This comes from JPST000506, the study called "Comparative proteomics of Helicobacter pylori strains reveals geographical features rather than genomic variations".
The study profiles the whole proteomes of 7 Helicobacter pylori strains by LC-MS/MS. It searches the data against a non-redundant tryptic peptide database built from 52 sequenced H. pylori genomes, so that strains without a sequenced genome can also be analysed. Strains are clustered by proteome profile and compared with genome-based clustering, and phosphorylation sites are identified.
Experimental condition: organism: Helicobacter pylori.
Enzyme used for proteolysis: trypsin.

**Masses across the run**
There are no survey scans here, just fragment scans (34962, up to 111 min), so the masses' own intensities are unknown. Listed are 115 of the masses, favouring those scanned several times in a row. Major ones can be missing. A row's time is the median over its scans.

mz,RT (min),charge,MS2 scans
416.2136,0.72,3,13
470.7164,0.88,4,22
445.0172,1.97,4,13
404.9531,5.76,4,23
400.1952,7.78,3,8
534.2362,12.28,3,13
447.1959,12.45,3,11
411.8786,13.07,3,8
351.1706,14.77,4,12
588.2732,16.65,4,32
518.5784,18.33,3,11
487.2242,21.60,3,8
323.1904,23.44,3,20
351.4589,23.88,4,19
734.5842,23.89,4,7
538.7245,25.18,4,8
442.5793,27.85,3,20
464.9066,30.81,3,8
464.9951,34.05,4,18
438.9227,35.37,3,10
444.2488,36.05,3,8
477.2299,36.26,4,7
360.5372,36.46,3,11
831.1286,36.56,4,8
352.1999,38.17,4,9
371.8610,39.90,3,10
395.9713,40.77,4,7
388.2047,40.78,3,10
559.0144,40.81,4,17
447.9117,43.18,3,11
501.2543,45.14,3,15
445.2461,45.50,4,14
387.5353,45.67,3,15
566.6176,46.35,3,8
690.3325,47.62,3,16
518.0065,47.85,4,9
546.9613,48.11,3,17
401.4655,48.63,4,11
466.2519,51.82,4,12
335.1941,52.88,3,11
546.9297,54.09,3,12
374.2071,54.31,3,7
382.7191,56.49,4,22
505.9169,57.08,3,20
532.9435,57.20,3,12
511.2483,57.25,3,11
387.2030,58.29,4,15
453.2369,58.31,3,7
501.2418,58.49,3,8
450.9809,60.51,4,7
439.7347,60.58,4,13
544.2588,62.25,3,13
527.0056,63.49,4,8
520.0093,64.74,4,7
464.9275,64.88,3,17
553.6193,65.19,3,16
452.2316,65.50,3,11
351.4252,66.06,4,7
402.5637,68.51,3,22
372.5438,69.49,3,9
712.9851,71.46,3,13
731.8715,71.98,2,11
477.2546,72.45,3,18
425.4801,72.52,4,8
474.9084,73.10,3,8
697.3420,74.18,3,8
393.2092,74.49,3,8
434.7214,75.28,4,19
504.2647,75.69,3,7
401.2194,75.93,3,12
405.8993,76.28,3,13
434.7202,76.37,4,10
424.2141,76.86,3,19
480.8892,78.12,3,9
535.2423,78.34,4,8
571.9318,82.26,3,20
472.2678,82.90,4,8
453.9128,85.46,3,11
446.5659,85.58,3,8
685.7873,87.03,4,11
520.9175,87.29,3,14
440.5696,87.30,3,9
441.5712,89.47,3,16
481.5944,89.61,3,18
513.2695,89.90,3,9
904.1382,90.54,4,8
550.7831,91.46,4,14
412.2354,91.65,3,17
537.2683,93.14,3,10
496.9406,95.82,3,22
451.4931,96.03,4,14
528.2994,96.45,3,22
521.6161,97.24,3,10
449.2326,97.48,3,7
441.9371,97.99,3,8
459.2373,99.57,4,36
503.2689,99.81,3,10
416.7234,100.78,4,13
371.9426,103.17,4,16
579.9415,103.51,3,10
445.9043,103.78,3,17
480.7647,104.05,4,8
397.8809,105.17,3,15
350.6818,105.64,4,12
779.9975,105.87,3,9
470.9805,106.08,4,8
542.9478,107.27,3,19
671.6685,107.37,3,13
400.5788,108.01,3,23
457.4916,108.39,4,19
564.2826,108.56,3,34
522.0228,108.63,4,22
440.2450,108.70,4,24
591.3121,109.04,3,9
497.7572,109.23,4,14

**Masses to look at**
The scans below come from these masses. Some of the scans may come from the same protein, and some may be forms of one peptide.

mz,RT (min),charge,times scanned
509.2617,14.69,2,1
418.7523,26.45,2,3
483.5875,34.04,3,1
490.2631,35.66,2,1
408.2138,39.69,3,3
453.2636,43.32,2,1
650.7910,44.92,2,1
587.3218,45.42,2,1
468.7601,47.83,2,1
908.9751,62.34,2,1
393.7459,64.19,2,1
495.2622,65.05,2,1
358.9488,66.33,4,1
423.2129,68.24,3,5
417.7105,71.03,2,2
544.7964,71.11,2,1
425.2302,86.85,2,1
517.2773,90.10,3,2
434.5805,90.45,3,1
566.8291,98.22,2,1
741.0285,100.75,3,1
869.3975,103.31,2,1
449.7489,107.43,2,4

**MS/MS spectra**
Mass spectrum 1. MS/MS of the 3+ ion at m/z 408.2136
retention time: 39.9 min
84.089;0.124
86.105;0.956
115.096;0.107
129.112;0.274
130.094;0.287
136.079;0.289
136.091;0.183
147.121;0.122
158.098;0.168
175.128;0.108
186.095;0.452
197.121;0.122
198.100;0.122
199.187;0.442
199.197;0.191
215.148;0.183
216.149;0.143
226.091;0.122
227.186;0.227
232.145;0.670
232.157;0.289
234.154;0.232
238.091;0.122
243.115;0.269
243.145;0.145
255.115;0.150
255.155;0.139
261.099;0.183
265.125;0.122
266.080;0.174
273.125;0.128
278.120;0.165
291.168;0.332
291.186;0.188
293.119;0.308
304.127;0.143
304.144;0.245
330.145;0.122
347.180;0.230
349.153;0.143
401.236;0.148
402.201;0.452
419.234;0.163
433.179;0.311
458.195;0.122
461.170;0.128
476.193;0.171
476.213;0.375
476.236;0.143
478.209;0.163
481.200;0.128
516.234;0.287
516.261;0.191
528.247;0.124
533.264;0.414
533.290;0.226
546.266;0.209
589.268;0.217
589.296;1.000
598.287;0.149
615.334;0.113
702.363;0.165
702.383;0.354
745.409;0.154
Putative peptide: ANYELVNQGSK
Probability: 99%
Not ruled out: none
Source protein: DUF4006 family protein (BB451_02590, A0AB73HK52)
Ions assigned: 136.079: imm(Y), 158.098: a2, 186.095: b2, 234.154: y2, 291.168: y3, 349.153: b3, 402.201: parent-H2O^3, 419.234: y4, 461.170: b4-NH3, 478.209: b4, 516.234: y5-NH3, 533.264: y5, 615.334: y6-NH3, 745.409: y7

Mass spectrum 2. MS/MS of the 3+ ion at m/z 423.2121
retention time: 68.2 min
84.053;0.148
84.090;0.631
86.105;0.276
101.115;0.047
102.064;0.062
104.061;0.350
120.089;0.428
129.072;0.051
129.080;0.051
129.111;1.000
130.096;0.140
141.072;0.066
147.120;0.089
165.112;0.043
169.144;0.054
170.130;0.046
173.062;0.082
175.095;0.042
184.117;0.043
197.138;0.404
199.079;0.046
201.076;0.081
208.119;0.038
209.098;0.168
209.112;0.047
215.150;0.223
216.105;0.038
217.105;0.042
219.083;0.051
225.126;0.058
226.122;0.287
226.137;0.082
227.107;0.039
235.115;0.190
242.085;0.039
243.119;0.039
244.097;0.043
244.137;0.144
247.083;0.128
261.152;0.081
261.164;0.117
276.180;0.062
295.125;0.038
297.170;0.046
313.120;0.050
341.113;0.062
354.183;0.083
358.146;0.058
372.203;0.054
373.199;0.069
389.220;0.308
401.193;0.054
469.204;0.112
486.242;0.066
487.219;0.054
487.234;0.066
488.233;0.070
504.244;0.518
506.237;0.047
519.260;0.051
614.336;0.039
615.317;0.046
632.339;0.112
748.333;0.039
Putative peptide: no reliable match

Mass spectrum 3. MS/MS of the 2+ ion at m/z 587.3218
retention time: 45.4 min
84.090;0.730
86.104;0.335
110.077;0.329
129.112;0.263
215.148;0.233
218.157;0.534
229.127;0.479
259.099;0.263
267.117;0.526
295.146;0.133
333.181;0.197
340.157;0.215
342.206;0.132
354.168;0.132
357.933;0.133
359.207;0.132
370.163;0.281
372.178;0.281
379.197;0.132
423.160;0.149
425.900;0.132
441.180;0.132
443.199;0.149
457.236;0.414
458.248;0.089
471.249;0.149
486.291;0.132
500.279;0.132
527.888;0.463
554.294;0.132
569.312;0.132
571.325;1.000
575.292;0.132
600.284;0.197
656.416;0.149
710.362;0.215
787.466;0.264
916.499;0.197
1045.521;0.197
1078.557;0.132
Putative peptide: KEEIVEIDAK
Probability: 99%
Not ruled out: none
Source protein: TIGR00366 family protein (RGC63_03770, A0AAW9KNK0)
Ions assigned: 218.157: y2, 333.181: y3, 342.206: int EIV, 354.168: int EEI-H2O, 359.207: a3, 370.163: b3-NH3, 372.178: int EEI, 457.236: int VEID, 471.249: int EEIV, 500.279: b4, 575.292: y5, 710.362: b6-H2O, 787.466: y7, 916.499: y8, 1045.521: y9

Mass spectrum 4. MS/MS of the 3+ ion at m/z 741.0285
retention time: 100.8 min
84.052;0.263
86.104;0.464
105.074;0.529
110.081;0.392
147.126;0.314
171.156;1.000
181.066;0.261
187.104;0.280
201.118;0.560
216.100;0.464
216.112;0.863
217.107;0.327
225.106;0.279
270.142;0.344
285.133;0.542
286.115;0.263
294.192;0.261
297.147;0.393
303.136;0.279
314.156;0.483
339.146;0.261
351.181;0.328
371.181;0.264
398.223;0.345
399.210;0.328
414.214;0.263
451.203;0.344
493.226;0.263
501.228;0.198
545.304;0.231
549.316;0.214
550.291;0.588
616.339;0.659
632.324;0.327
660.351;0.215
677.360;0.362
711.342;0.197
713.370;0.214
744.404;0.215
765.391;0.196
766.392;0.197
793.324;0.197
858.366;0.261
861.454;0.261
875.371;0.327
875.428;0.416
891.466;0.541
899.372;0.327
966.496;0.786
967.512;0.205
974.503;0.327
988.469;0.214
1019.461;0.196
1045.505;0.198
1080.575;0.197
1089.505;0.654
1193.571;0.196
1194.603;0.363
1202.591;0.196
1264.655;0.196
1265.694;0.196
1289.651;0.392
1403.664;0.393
Putative peptide: VVSSDGATTNSITLNEGGSHFK
Probability: 90%
Not ruled out: none
Source protein: Outer membrane beta-barrel protein (HGK51_07025, A0ABD7CEH1)
Ions assigned: 294.192: y2, 414.214: y3-NH3, 501.228: y4-NH3, 632.324: y6, 858.366: y8-NH3, 875.428: y8, 988.469: y9, 1019.461: b11, 1089.505: y10, 1202.591: y11, 1289.651: y12, 1403.664: y13

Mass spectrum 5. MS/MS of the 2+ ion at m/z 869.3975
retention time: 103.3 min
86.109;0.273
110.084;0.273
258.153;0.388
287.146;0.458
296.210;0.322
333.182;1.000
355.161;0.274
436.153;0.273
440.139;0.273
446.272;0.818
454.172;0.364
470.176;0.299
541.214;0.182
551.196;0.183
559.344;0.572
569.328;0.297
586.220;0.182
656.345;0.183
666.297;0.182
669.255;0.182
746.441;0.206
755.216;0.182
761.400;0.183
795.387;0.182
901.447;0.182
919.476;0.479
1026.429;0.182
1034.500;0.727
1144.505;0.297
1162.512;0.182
Putative peptide: none found

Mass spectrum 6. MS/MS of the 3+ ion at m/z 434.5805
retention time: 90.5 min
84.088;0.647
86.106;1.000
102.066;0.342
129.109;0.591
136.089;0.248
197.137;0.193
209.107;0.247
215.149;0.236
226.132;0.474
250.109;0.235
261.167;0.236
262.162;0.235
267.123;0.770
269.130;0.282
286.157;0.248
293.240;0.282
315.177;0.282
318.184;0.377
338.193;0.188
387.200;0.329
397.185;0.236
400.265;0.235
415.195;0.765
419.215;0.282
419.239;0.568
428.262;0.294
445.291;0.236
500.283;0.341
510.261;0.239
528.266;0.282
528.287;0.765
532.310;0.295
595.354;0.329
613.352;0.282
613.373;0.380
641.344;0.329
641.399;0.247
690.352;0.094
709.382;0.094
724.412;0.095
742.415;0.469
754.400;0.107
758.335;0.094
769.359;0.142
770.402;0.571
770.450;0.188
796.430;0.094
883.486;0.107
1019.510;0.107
Putative peptide: ERELLEITGNK
Probability: 99%
Not ruled out: none
Source protein: Sugar ABC transporter substrate-binding protein (AA973_06400, A0A1A9H9Q7)
Ions assigned: 269.130: b2-NH3, 286.157: b2, 318.184: y3, 387.200: a3, 397.185: b3-H2O, 415.195: b3, 419.215: y4, 500.283: y9-NH3^2, 510.261: b4-H2O, 528.287: b4, 532.310: y5, 613.373: a5, 641.344: b5, 742.415: a6, 770.402: b6, 883.486: b7

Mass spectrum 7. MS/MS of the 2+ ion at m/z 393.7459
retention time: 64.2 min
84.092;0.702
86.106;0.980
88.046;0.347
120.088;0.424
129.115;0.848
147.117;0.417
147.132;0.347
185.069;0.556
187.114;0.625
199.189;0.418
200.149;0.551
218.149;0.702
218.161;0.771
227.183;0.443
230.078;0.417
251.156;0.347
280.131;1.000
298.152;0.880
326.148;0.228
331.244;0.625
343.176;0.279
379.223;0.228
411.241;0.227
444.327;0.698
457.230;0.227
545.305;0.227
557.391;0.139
Putative peptide: DNILLAK
Probability: 99%
Not ruled out: none
Source protein: Ribosomal protein uS12 methylthiotransferase RimO (rimO, A0A4Y4WVT5)
Ions assigned: 147.117: y1, 218.149: y2, 230.078: b2, 326.148: b3-NH3, 331.244: y3, 343.176: b3, 444.327: y4, 557.391: y5

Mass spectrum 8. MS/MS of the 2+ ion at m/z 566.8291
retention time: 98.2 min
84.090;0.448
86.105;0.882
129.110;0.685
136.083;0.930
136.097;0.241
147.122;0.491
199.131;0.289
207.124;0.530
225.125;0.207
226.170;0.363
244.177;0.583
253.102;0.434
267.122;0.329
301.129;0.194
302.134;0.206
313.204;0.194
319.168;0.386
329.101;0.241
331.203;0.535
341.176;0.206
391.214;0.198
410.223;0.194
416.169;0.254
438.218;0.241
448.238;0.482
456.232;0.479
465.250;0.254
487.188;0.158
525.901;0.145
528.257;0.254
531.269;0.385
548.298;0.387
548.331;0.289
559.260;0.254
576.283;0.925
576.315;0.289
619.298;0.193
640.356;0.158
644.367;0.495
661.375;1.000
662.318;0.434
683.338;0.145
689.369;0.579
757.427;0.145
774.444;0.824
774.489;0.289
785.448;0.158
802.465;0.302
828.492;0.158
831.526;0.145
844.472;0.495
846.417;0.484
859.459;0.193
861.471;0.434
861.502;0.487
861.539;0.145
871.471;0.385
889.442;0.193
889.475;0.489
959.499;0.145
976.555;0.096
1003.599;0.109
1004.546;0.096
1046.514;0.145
Putative peptide: RSFGQLLSPK
Probability: 99%
Not ruled out: none
Source protein: Ni/Fe-hydrogenase, b-type cytochrome subunit (cybH, A0AB37V0Z9)
Ions assigned: 129.110: a1, 244.177: y2, 331.203: y3, 391.214: b3, 448.238: b4, 548.298: a5, 559.260: b5-NH3, 576.283: b5, 661.375: a6, 689.369: b6, 785.448: b7-NH3, 802.465: b7, 861.502: a8, 871.471: b8-H2O, 889.475: b8, 959.499: y9-NH3, 976.555: y9

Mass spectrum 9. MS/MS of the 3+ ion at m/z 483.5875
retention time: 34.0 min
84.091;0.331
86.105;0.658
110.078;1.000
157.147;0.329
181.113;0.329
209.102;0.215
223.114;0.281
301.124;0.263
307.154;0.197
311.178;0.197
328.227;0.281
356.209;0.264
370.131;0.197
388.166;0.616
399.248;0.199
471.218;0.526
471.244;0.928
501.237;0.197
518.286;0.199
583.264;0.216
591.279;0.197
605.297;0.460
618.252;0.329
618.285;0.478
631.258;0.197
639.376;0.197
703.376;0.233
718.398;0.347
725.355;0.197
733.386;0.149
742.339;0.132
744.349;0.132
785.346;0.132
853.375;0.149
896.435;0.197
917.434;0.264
Putative peptide: RAGADM(+15.99)IISYHAK
Probability: 99%
Not ruled out: none
Source protein: Delta-aminolevulinic acid dehydratase (hemB, P56074)
Ions assigned: 301.124: b6-NH3^2, 356.209: b4, 388.166: int SYH, 471.244: b5, 501.237: y4-NH3, 518.286: y4, 605.297: y5, 618.252: b6, 718.398: y6

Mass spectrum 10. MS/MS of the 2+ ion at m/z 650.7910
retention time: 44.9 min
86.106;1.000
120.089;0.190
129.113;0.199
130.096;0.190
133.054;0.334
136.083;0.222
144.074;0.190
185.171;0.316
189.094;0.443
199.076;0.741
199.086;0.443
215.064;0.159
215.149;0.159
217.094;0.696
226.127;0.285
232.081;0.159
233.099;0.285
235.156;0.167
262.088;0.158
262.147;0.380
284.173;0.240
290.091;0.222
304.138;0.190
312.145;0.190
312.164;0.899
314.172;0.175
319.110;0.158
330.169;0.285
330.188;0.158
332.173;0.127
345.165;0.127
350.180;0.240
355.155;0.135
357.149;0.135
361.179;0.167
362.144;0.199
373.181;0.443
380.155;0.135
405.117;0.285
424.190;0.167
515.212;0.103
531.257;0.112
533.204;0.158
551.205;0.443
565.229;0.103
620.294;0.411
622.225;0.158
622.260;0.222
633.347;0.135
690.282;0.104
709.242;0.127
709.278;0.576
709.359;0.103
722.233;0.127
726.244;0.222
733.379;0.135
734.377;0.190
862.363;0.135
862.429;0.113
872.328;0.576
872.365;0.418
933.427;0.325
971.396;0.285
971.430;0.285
Putative peptide: DTIVYSAC(+57.02)EDK
Probability: 99%
Not ruled out: none
Source protein: Agmatine deiminase (HGK51_00240, A0ABD7CA78)
Ions assigned: 189.094: a2, 199.076: b2-H2O, 262.147: y2, 312.164: b3-H2O, 319.110: int SAC(+57.02), 330.169: b3, 350.180: int VYS, 355.155: y6^2, 373.181: y3-H2O, 405.117: int C(+57.02)ED, 533.204: y4-H2O, 551.205: y4, 622.260: y5, 709.278: y6, 872.328: y7, 971.430: y8

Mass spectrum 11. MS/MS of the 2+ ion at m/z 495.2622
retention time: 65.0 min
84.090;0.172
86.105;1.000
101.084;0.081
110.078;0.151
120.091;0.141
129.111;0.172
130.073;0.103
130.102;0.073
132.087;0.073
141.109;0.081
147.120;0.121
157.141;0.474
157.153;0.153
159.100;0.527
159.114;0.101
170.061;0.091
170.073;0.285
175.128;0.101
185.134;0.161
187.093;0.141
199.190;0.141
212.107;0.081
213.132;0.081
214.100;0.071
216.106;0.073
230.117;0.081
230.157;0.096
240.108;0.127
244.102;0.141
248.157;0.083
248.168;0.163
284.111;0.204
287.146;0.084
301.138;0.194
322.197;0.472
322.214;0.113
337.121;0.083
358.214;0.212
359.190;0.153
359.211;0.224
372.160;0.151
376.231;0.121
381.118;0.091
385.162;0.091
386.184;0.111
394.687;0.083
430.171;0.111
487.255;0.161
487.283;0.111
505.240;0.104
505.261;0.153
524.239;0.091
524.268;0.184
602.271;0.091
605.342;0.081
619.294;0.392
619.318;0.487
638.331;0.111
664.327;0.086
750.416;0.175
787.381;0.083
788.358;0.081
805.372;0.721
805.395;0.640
Putative peptide: ALWNEQTK
Probability: 99%
Not ruled out: none
Source protein: Adenylosuccinate lyase (purB, P56468)
Ions assigned: 185.134: b2, 230.157: y2-H2O, 248.157: y2, 358.214: y3-H2O, 359.190: y3-NH3, 372.160: int NEQ, 376.231: y3, 394.687: y6-NH3^2, 430.171: int WNE, 487.255: y4-H2O, 505.261: y4, 602.271: y5-NH3, 619.294: y5, 787.381: y6-H2O, 788.358: y6-NH3, 805.395: y6

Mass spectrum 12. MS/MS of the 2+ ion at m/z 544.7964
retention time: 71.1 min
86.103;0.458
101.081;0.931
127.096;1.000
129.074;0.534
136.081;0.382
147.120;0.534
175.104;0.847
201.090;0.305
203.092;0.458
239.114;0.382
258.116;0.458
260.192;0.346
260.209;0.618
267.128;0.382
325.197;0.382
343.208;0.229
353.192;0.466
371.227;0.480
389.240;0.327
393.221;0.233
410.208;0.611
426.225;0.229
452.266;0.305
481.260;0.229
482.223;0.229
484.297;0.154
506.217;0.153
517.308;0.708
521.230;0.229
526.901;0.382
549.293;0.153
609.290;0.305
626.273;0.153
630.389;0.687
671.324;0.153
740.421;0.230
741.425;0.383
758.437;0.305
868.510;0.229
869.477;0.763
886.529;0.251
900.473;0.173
Putative peptide: AMQQLGAEIK
Probability: 99%
Not ruled out: none
Source protein: UDP-N-acetylglucosamine 1-carboxyvinyltransferase (murA, A0AAW8XE33)
Ions assigned: 147.120: y1, 203.092: b2, 258.116: int GAE, 260.192: y2, 371.227: y3-H2O, 389.240: y3, 517.308: y5, 630.389: y6, 740.421: y7-H2O, 741.425: y7-NH3, 758.437: y7, 868.510: y8-H2O, 869.477: y8-NH3, 886.529: y8

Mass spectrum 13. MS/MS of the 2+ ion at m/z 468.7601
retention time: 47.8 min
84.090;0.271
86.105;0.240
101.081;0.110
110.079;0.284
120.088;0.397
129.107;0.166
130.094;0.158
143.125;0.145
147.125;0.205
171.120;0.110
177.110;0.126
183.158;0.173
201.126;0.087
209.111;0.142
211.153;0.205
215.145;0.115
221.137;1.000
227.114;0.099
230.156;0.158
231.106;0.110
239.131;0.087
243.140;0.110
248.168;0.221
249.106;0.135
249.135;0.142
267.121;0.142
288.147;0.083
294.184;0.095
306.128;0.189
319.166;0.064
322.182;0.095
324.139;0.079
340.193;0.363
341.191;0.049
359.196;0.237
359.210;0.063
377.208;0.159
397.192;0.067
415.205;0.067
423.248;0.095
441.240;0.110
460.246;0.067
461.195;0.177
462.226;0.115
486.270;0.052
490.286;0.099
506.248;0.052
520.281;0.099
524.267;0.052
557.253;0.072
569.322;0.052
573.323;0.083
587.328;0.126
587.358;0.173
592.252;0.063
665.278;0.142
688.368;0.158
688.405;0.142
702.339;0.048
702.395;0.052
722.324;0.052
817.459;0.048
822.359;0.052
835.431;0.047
Putative peptide: TFTPIETK
Probability: 99%
Not ruled out: none
Source protein: Penicillin binding protein (pbp1, A9ZLW8)
Ions assigned: 129.107: y1-H2O, 221.137: a2, 230.156: y2-H2O, 231.106: b2-H2O, 248.168: y2, 249.135: b2, 294.184: y5^2, 322.182: a3, 340.193: int PIE, 341.191: int PIE 13C, 359.196: y3-H2O, 377.208: y3, 441.240: int TPIE, 460.246: parent-NH3^2, 490.286: y4, 569.322: y5-H2O, 587.328: y5, 688.405: y6, 817.459: y7-H2O, 835.431: y7

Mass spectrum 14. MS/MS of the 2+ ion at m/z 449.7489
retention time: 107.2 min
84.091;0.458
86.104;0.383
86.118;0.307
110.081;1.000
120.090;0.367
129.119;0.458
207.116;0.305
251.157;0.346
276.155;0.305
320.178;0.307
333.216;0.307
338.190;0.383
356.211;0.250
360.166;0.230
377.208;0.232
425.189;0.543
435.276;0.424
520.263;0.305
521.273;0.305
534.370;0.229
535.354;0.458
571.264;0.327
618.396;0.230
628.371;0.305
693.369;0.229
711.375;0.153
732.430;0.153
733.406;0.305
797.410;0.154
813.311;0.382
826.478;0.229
Putative peptide: unknown

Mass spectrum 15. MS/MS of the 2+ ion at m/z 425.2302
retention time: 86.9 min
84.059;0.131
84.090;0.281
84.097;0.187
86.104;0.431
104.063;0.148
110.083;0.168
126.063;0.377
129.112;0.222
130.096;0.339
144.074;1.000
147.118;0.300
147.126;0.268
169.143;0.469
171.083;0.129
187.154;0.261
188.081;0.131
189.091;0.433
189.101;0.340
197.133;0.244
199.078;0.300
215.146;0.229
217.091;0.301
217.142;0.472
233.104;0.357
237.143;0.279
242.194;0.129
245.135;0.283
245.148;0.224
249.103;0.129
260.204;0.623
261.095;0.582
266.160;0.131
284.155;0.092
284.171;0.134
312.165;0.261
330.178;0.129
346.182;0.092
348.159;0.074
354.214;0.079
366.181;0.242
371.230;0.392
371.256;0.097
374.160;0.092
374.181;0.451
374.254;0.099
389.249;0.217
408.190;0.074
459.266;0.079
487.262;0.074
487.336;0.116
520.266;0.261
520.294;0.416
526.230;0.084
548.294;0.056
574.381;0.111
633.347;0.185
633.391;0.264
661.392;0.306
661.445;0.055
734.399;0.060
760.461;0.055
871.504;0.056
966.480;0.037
Putative peptide: DTLMEIK
Probability: 99%
Not ruled out: none
Source protein: a variant or close relative of nicotinate-nucleotide diphosphorylase (carboxylating) (F7218_02170, A0A7K1NZN9)
Ions assigned: 147.118: y1, 189.091: a2, 199.078: b2-H2O, 217.091: b2, 242.194: y2-H2O, 260.204: y2, 312.165: b3-H2O, 330.178: b3, 371.230: y3-H2O, 374.181: int LME, 389.249: y3, 520.294: y4, 633.347: y5, 734.399: y6

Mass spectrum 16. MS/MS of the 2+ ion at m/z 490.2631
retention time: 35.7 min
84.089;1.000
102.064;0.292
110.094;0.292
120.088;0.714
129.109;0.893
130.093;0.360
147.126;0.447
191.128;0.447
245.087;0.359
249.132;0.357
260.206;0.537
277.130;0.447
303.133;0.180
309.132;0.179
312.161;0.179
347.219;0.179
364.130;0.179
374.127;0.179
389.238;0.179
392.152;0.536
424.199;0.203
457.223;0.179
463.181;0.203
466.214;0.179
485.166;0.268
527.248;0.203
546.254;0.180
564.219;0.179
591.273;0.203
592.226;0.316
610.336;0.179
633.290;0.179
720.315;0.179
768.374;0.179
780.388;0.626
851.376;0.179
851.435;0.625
Putative peptide: KAFEDELK
Probability: 99%
Not ruled out: none
Source protein: Elongation factor Ts (tsf, P55975)
Ions assigned: 260.206: y2, 347.219: b3, 374.127: int EDE, 389.238: y3, 392.152: int FED, 463.181: int AFED, 591.273: b5, 633.290: y5, 720.315: b6, 780.388: y6, 851.435: y7

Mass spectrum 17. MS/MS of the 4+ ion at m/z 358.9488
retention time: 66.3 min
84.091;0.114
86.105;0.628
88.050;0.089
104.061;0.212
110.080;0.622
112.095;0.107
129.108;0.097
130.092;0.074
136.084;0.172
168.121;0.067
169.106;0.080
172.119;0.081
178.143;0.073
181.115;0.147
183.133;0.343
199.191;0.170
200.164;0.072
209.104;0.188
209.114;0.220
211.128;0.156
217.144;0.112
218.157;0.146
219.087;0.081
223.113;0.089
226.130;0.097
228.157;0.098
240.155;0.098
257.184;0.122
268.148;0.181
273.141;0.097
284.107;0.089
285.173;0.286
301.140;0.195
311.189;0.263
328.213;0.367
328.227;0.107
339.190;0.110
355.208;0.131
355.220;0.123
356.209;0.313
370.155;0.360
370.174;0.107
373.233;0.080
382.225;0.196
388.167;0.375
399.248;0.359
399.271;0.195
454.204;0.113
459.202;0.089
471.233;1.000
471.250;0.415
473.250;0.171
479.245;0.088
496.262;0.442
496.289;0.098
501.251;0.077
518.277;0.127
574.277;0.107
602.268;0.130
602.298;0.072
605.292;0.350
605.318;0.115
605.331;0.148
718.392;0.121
Against scan 9, the neutral mass is about 15.97 Da lighter. Recurring here: scan 9's b4, b5, y4, y5 and y6. Moved by the same mass: scan 9's b6 to 602.268.
Putative peptide: RAGADMIISYHAK
Probability: 99%
Not ruled out: none
Source protein: Delta-aminolevulinic acid dehydratase (hemB, P56074)
Ions assigned: 130.092: y1-NH3, 211.128: b2-NH3, 218.157: y2, 268.148: b3-NH3, 285.173: b3, 328.213: a4, 339.190: b4-NH3, 355.208: y3, 356.209: b4, 370.155: int SYH-H2O, 388.167: int SYH, 454.204: b5-NH3, 459.202: int SYHA, 471.233: b5, 473.250: y8-NH3^2, 501.251: y4-NH3, 518.277: y4, 574.277: a6, 602.268: b6, 605.292: y5, 718.392: y6

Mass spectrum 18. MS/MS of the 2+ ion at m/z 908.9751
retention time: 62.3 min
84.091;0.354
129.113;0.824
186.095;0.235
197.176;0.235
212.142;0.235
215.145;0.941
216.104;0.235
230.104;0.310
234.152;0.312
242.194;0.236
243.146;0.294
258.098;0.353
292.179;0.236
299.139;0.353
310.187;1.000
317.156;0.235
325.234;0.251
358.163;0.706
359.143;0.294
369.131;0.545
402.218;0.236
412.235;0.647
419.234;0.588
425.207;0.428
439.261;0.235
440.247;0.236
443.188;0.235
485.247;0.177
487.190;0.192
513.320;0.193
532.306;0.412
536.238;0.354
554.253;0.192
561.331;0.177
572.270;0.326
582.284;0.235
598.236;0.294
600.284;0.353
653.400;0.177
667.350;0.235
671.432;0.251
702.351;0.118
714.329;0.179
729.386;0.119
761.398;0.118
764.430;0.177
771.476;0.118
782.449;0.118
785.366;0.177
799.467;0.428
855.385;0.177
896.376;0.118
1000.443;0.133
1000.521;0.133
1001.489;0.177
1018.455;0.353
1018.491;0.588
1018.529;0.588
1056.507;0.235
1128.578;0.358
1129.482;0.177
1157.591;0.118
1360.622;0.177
Putative peptide: KLSQTIQPC(+57.02)TQLNASK
Probability: 99%
Not ruled out: none
Source protein: Alginate lyase domain-containing protein (C2R72_04270, A0A2T6VJM6)
Ions assigned: 234.152: y2, 242.194: b2, 359.143: int PC(+57.02)T, 419.234: y4, 439.261: b4-H2O, 440.247: b4-NH3, 487.190: int QPC(+57.02)T, 532.306: y5, 600.284: int PC(+57.02)TQL, 653.400: b6-H2O, 671.432: b6, 714.329: int PC(+57.02)TQLN, 761.398: y7, 771.476: a7, 782.449: b7-NH3, 799.467: b7, 1000.521: y9-H2O, 1001.489: y9-NH3, 1018.491: y9, 1128.578: y10-H2O, 1157.591: b10

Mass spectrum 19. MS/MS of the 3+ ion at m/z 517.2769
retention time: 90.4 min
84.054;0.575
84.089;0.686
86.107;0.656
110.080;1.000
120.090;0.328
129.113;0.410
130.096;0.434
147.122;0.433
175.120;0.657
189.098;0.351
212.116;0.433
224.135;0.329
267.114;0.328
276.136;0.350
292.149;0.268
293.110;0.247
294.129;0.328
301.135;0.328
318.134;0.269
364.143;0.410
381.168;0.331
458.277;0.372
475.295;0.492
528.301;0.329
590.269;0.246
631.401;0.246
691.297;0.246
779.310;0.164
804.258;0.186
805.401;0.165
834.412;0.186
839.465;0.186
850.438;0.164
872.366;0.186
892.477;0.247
Putative peptide: unassigned

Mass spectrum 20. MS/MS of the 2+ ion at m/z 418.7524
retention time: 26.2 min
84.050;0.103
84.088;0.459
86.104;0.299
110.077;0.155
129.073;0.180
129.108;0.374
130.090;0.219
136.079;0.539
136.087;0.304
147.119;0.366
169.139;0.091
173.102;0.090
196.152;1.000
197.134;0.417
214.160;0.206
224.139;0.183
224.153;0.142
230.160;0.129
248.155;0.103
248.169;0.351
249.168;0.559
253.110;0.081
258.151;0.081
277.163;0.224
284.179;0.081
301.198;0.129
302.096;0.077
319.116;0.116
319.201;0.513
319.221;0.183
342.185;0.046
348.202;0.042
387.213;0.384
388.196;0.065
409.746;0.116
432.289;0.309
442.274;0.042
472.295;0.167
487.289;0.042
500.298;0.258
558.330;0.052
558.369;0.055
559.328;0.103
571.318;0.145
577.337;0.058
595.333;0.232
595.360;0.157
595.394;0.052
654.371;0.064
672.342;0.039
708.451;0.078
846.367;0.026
Putative peptide: QIYIATK
Probability: 99%
Not ruled out: none
Source protein: a variant or close relative of Ribonucleoside-diphosphate reductase subunit alpha (nrdA, Q9ZLF9)
Ions assigned: 130.090: y1-NH3, 136.079: imm(Y), 147.119: y1, 214.160: a2, 224.139: b2-H2O, 230.160: y2-H2O, 248.155: y2, 301.198: y3-H2O, 319.201: y3, 387.213: b3-H2O, 388.196: b3-NH3, 409.746: parent-H2O^2, 432.289: y4, 500.298: b4-H2O, 571.318: b5-H2O, 577.337: y5-H2O, 595.333: y5, 708.451: y6

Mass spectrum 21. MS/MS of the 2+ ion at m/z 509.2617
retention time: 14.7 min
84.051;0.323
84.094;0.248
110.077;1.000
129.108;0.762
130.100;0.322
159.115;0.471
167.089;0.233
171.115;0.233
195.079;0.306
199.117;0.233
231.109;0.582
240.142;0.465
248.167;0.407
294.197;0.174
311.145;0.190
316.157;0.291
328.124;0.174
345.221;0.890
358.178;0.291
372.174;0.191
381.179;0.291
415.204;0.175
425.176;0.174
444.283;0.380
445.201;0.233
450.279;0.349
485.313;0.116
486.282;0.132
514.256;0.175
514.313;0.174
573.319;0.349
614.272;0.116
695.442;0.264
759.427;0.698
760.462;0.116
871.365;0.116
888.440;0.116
Putative peptide: EESVEVPTK
Probability: 99%
Not ruled out: none
Source protein: a variant or close relative of NADH-quinone oxidoreductase subunit G (F7209_05235, A0ABD6HSG3)
Ions assigned: 248.167: y2, 328.124: b3-H2O, 345.221: y3, 444.283: y4, 445.201: b4, 573.319: y5, 759.427: y7, 888.440: y8

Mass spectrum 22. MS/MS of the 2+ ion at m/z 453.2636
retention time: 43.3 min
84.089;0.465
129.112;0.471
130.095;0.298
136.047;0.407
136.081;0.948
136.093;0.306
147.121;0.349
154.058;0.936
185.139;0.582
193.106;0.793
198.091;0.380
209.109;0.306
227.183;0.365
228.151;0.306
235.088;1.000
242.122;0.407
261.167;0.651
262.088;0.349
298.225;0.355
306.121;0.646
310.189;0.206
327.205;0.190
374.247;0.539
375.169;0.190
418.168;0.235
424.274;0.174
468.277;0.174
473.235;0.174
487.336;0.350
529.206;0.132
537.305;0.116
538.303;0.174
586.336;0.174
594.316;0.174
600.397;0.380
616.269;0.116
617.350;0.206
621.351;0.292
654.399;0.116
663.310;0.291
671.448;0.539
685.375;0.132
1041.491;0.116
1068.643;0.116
Putative peptide: SM(+15.99)AILLNK
Probability: 99%
Not ruled out: none
Source protein: Polyprenyl synthetase (B0X56_09000, A0ABD6QUJ9)
Ions assigned: 147.121: y1, 235.088: b2, 242.122: b3-CH4SO, 261.167: y2, 306.121: b3, 374.247: y3, 487.336: y4, 600.397: y5, 654.399: y6-NH3, 671.448: y6

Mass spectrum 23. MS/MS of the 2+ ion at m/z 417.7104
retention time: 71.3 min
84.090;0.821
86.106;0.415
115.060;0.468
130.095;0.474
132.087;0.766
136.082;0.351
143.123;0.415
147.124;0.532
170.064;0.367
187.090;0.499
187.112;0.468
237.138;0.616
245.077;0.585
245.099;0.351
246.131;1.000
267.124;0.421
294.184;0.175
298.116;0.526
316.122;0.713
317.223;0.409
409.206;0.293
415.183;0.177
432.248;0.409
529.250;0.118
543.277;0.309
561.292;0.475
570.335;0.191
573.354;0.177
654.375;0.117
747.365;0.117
Putative peptide: SWEDAVK
Probability: 95%
Not ruled out: none
Source protein: Outer membrane beta-barrel protein (HGK51_07025, A0ABD7CEH1)
Ions assigned: 246.131: a2, 317.223: y3, 409.206: parent-NH3^2, 415.183: int EDAV, 432.248: y4, 543.277: y5-H2O, 561.292: y5, 747.365: y6

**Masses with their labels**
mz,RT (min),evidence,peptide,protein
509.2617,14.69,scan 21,EESVEVPTK,a variant or close relative of NADH-quinone oxidoreductase subunit G (A0ABD6HSG3)
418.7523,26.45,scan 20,QIYIATK,a variant or close relative of nrdA
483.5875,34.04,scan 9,RAGADM(+15.99)IISYHAK,hemB
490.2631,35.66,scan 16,KAFEDELK,tsf
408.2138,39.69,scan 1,ANYELVNQGSK,DUF4006 family protein (A0AB73HK52)
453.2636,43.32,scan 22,SM(+15.99)AILLNK,Polyprenyl synthetase (A0ABD6QUJ9)
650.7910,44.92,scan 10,DTIVYSAC(+57.02)EDK,Agmatine deiminase (A0ABD7CA78)
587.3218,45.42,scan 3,KEEIVEIDAK,TIGR00366 family protein (A0AAW9KNK0)
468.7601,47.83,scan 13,TFTPIETK,pbp1
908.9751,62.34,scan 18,KLSQTIQPC(+57.02)TQLNASK,Alginate lyase domain-containing protein (A0A2T6VJM6)
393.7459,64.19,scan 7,DNILLAK,rimO
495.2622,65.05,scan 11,ALWNEQTK,purB
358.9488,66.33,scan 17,RAGADMIISYHAK,hemB
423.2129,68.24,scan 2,unknown,-
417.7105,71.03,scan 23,SWEDAVK,Outer membrane beta-barrel protein (A0ABD7CEH1)
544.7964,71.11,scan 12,AMQQLGAEIK,murA
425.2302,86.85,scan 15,DTLMEIK,a variant or close relative of nicotinate-nucleotide diphosphorylase (carboxylating) (A0A7K1NZN9)
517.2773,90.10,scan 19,unknown,-
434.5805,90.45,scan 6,ERELLEITGNK,Sugar ABC transporter substrate-binding protein (A0A1A9H9Q7)
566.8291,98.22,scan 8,RSFGQLLSPK,cybH
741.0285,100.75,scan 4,VVSSDGATTNSITLNEGGSHFK,Outer membrane beta-barrel protein (A0ABD7CEH1)
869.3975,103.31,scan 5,unknown,-
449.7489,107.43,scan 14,unknown,-

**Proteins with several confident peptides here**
- Scans 4 and 23: 2 peptides of Outer membrane beta-barrel protein (HGK51_07025, A0ABD7CEH1). These scans cover residues 275-281 and 714-735 of its 744 residues.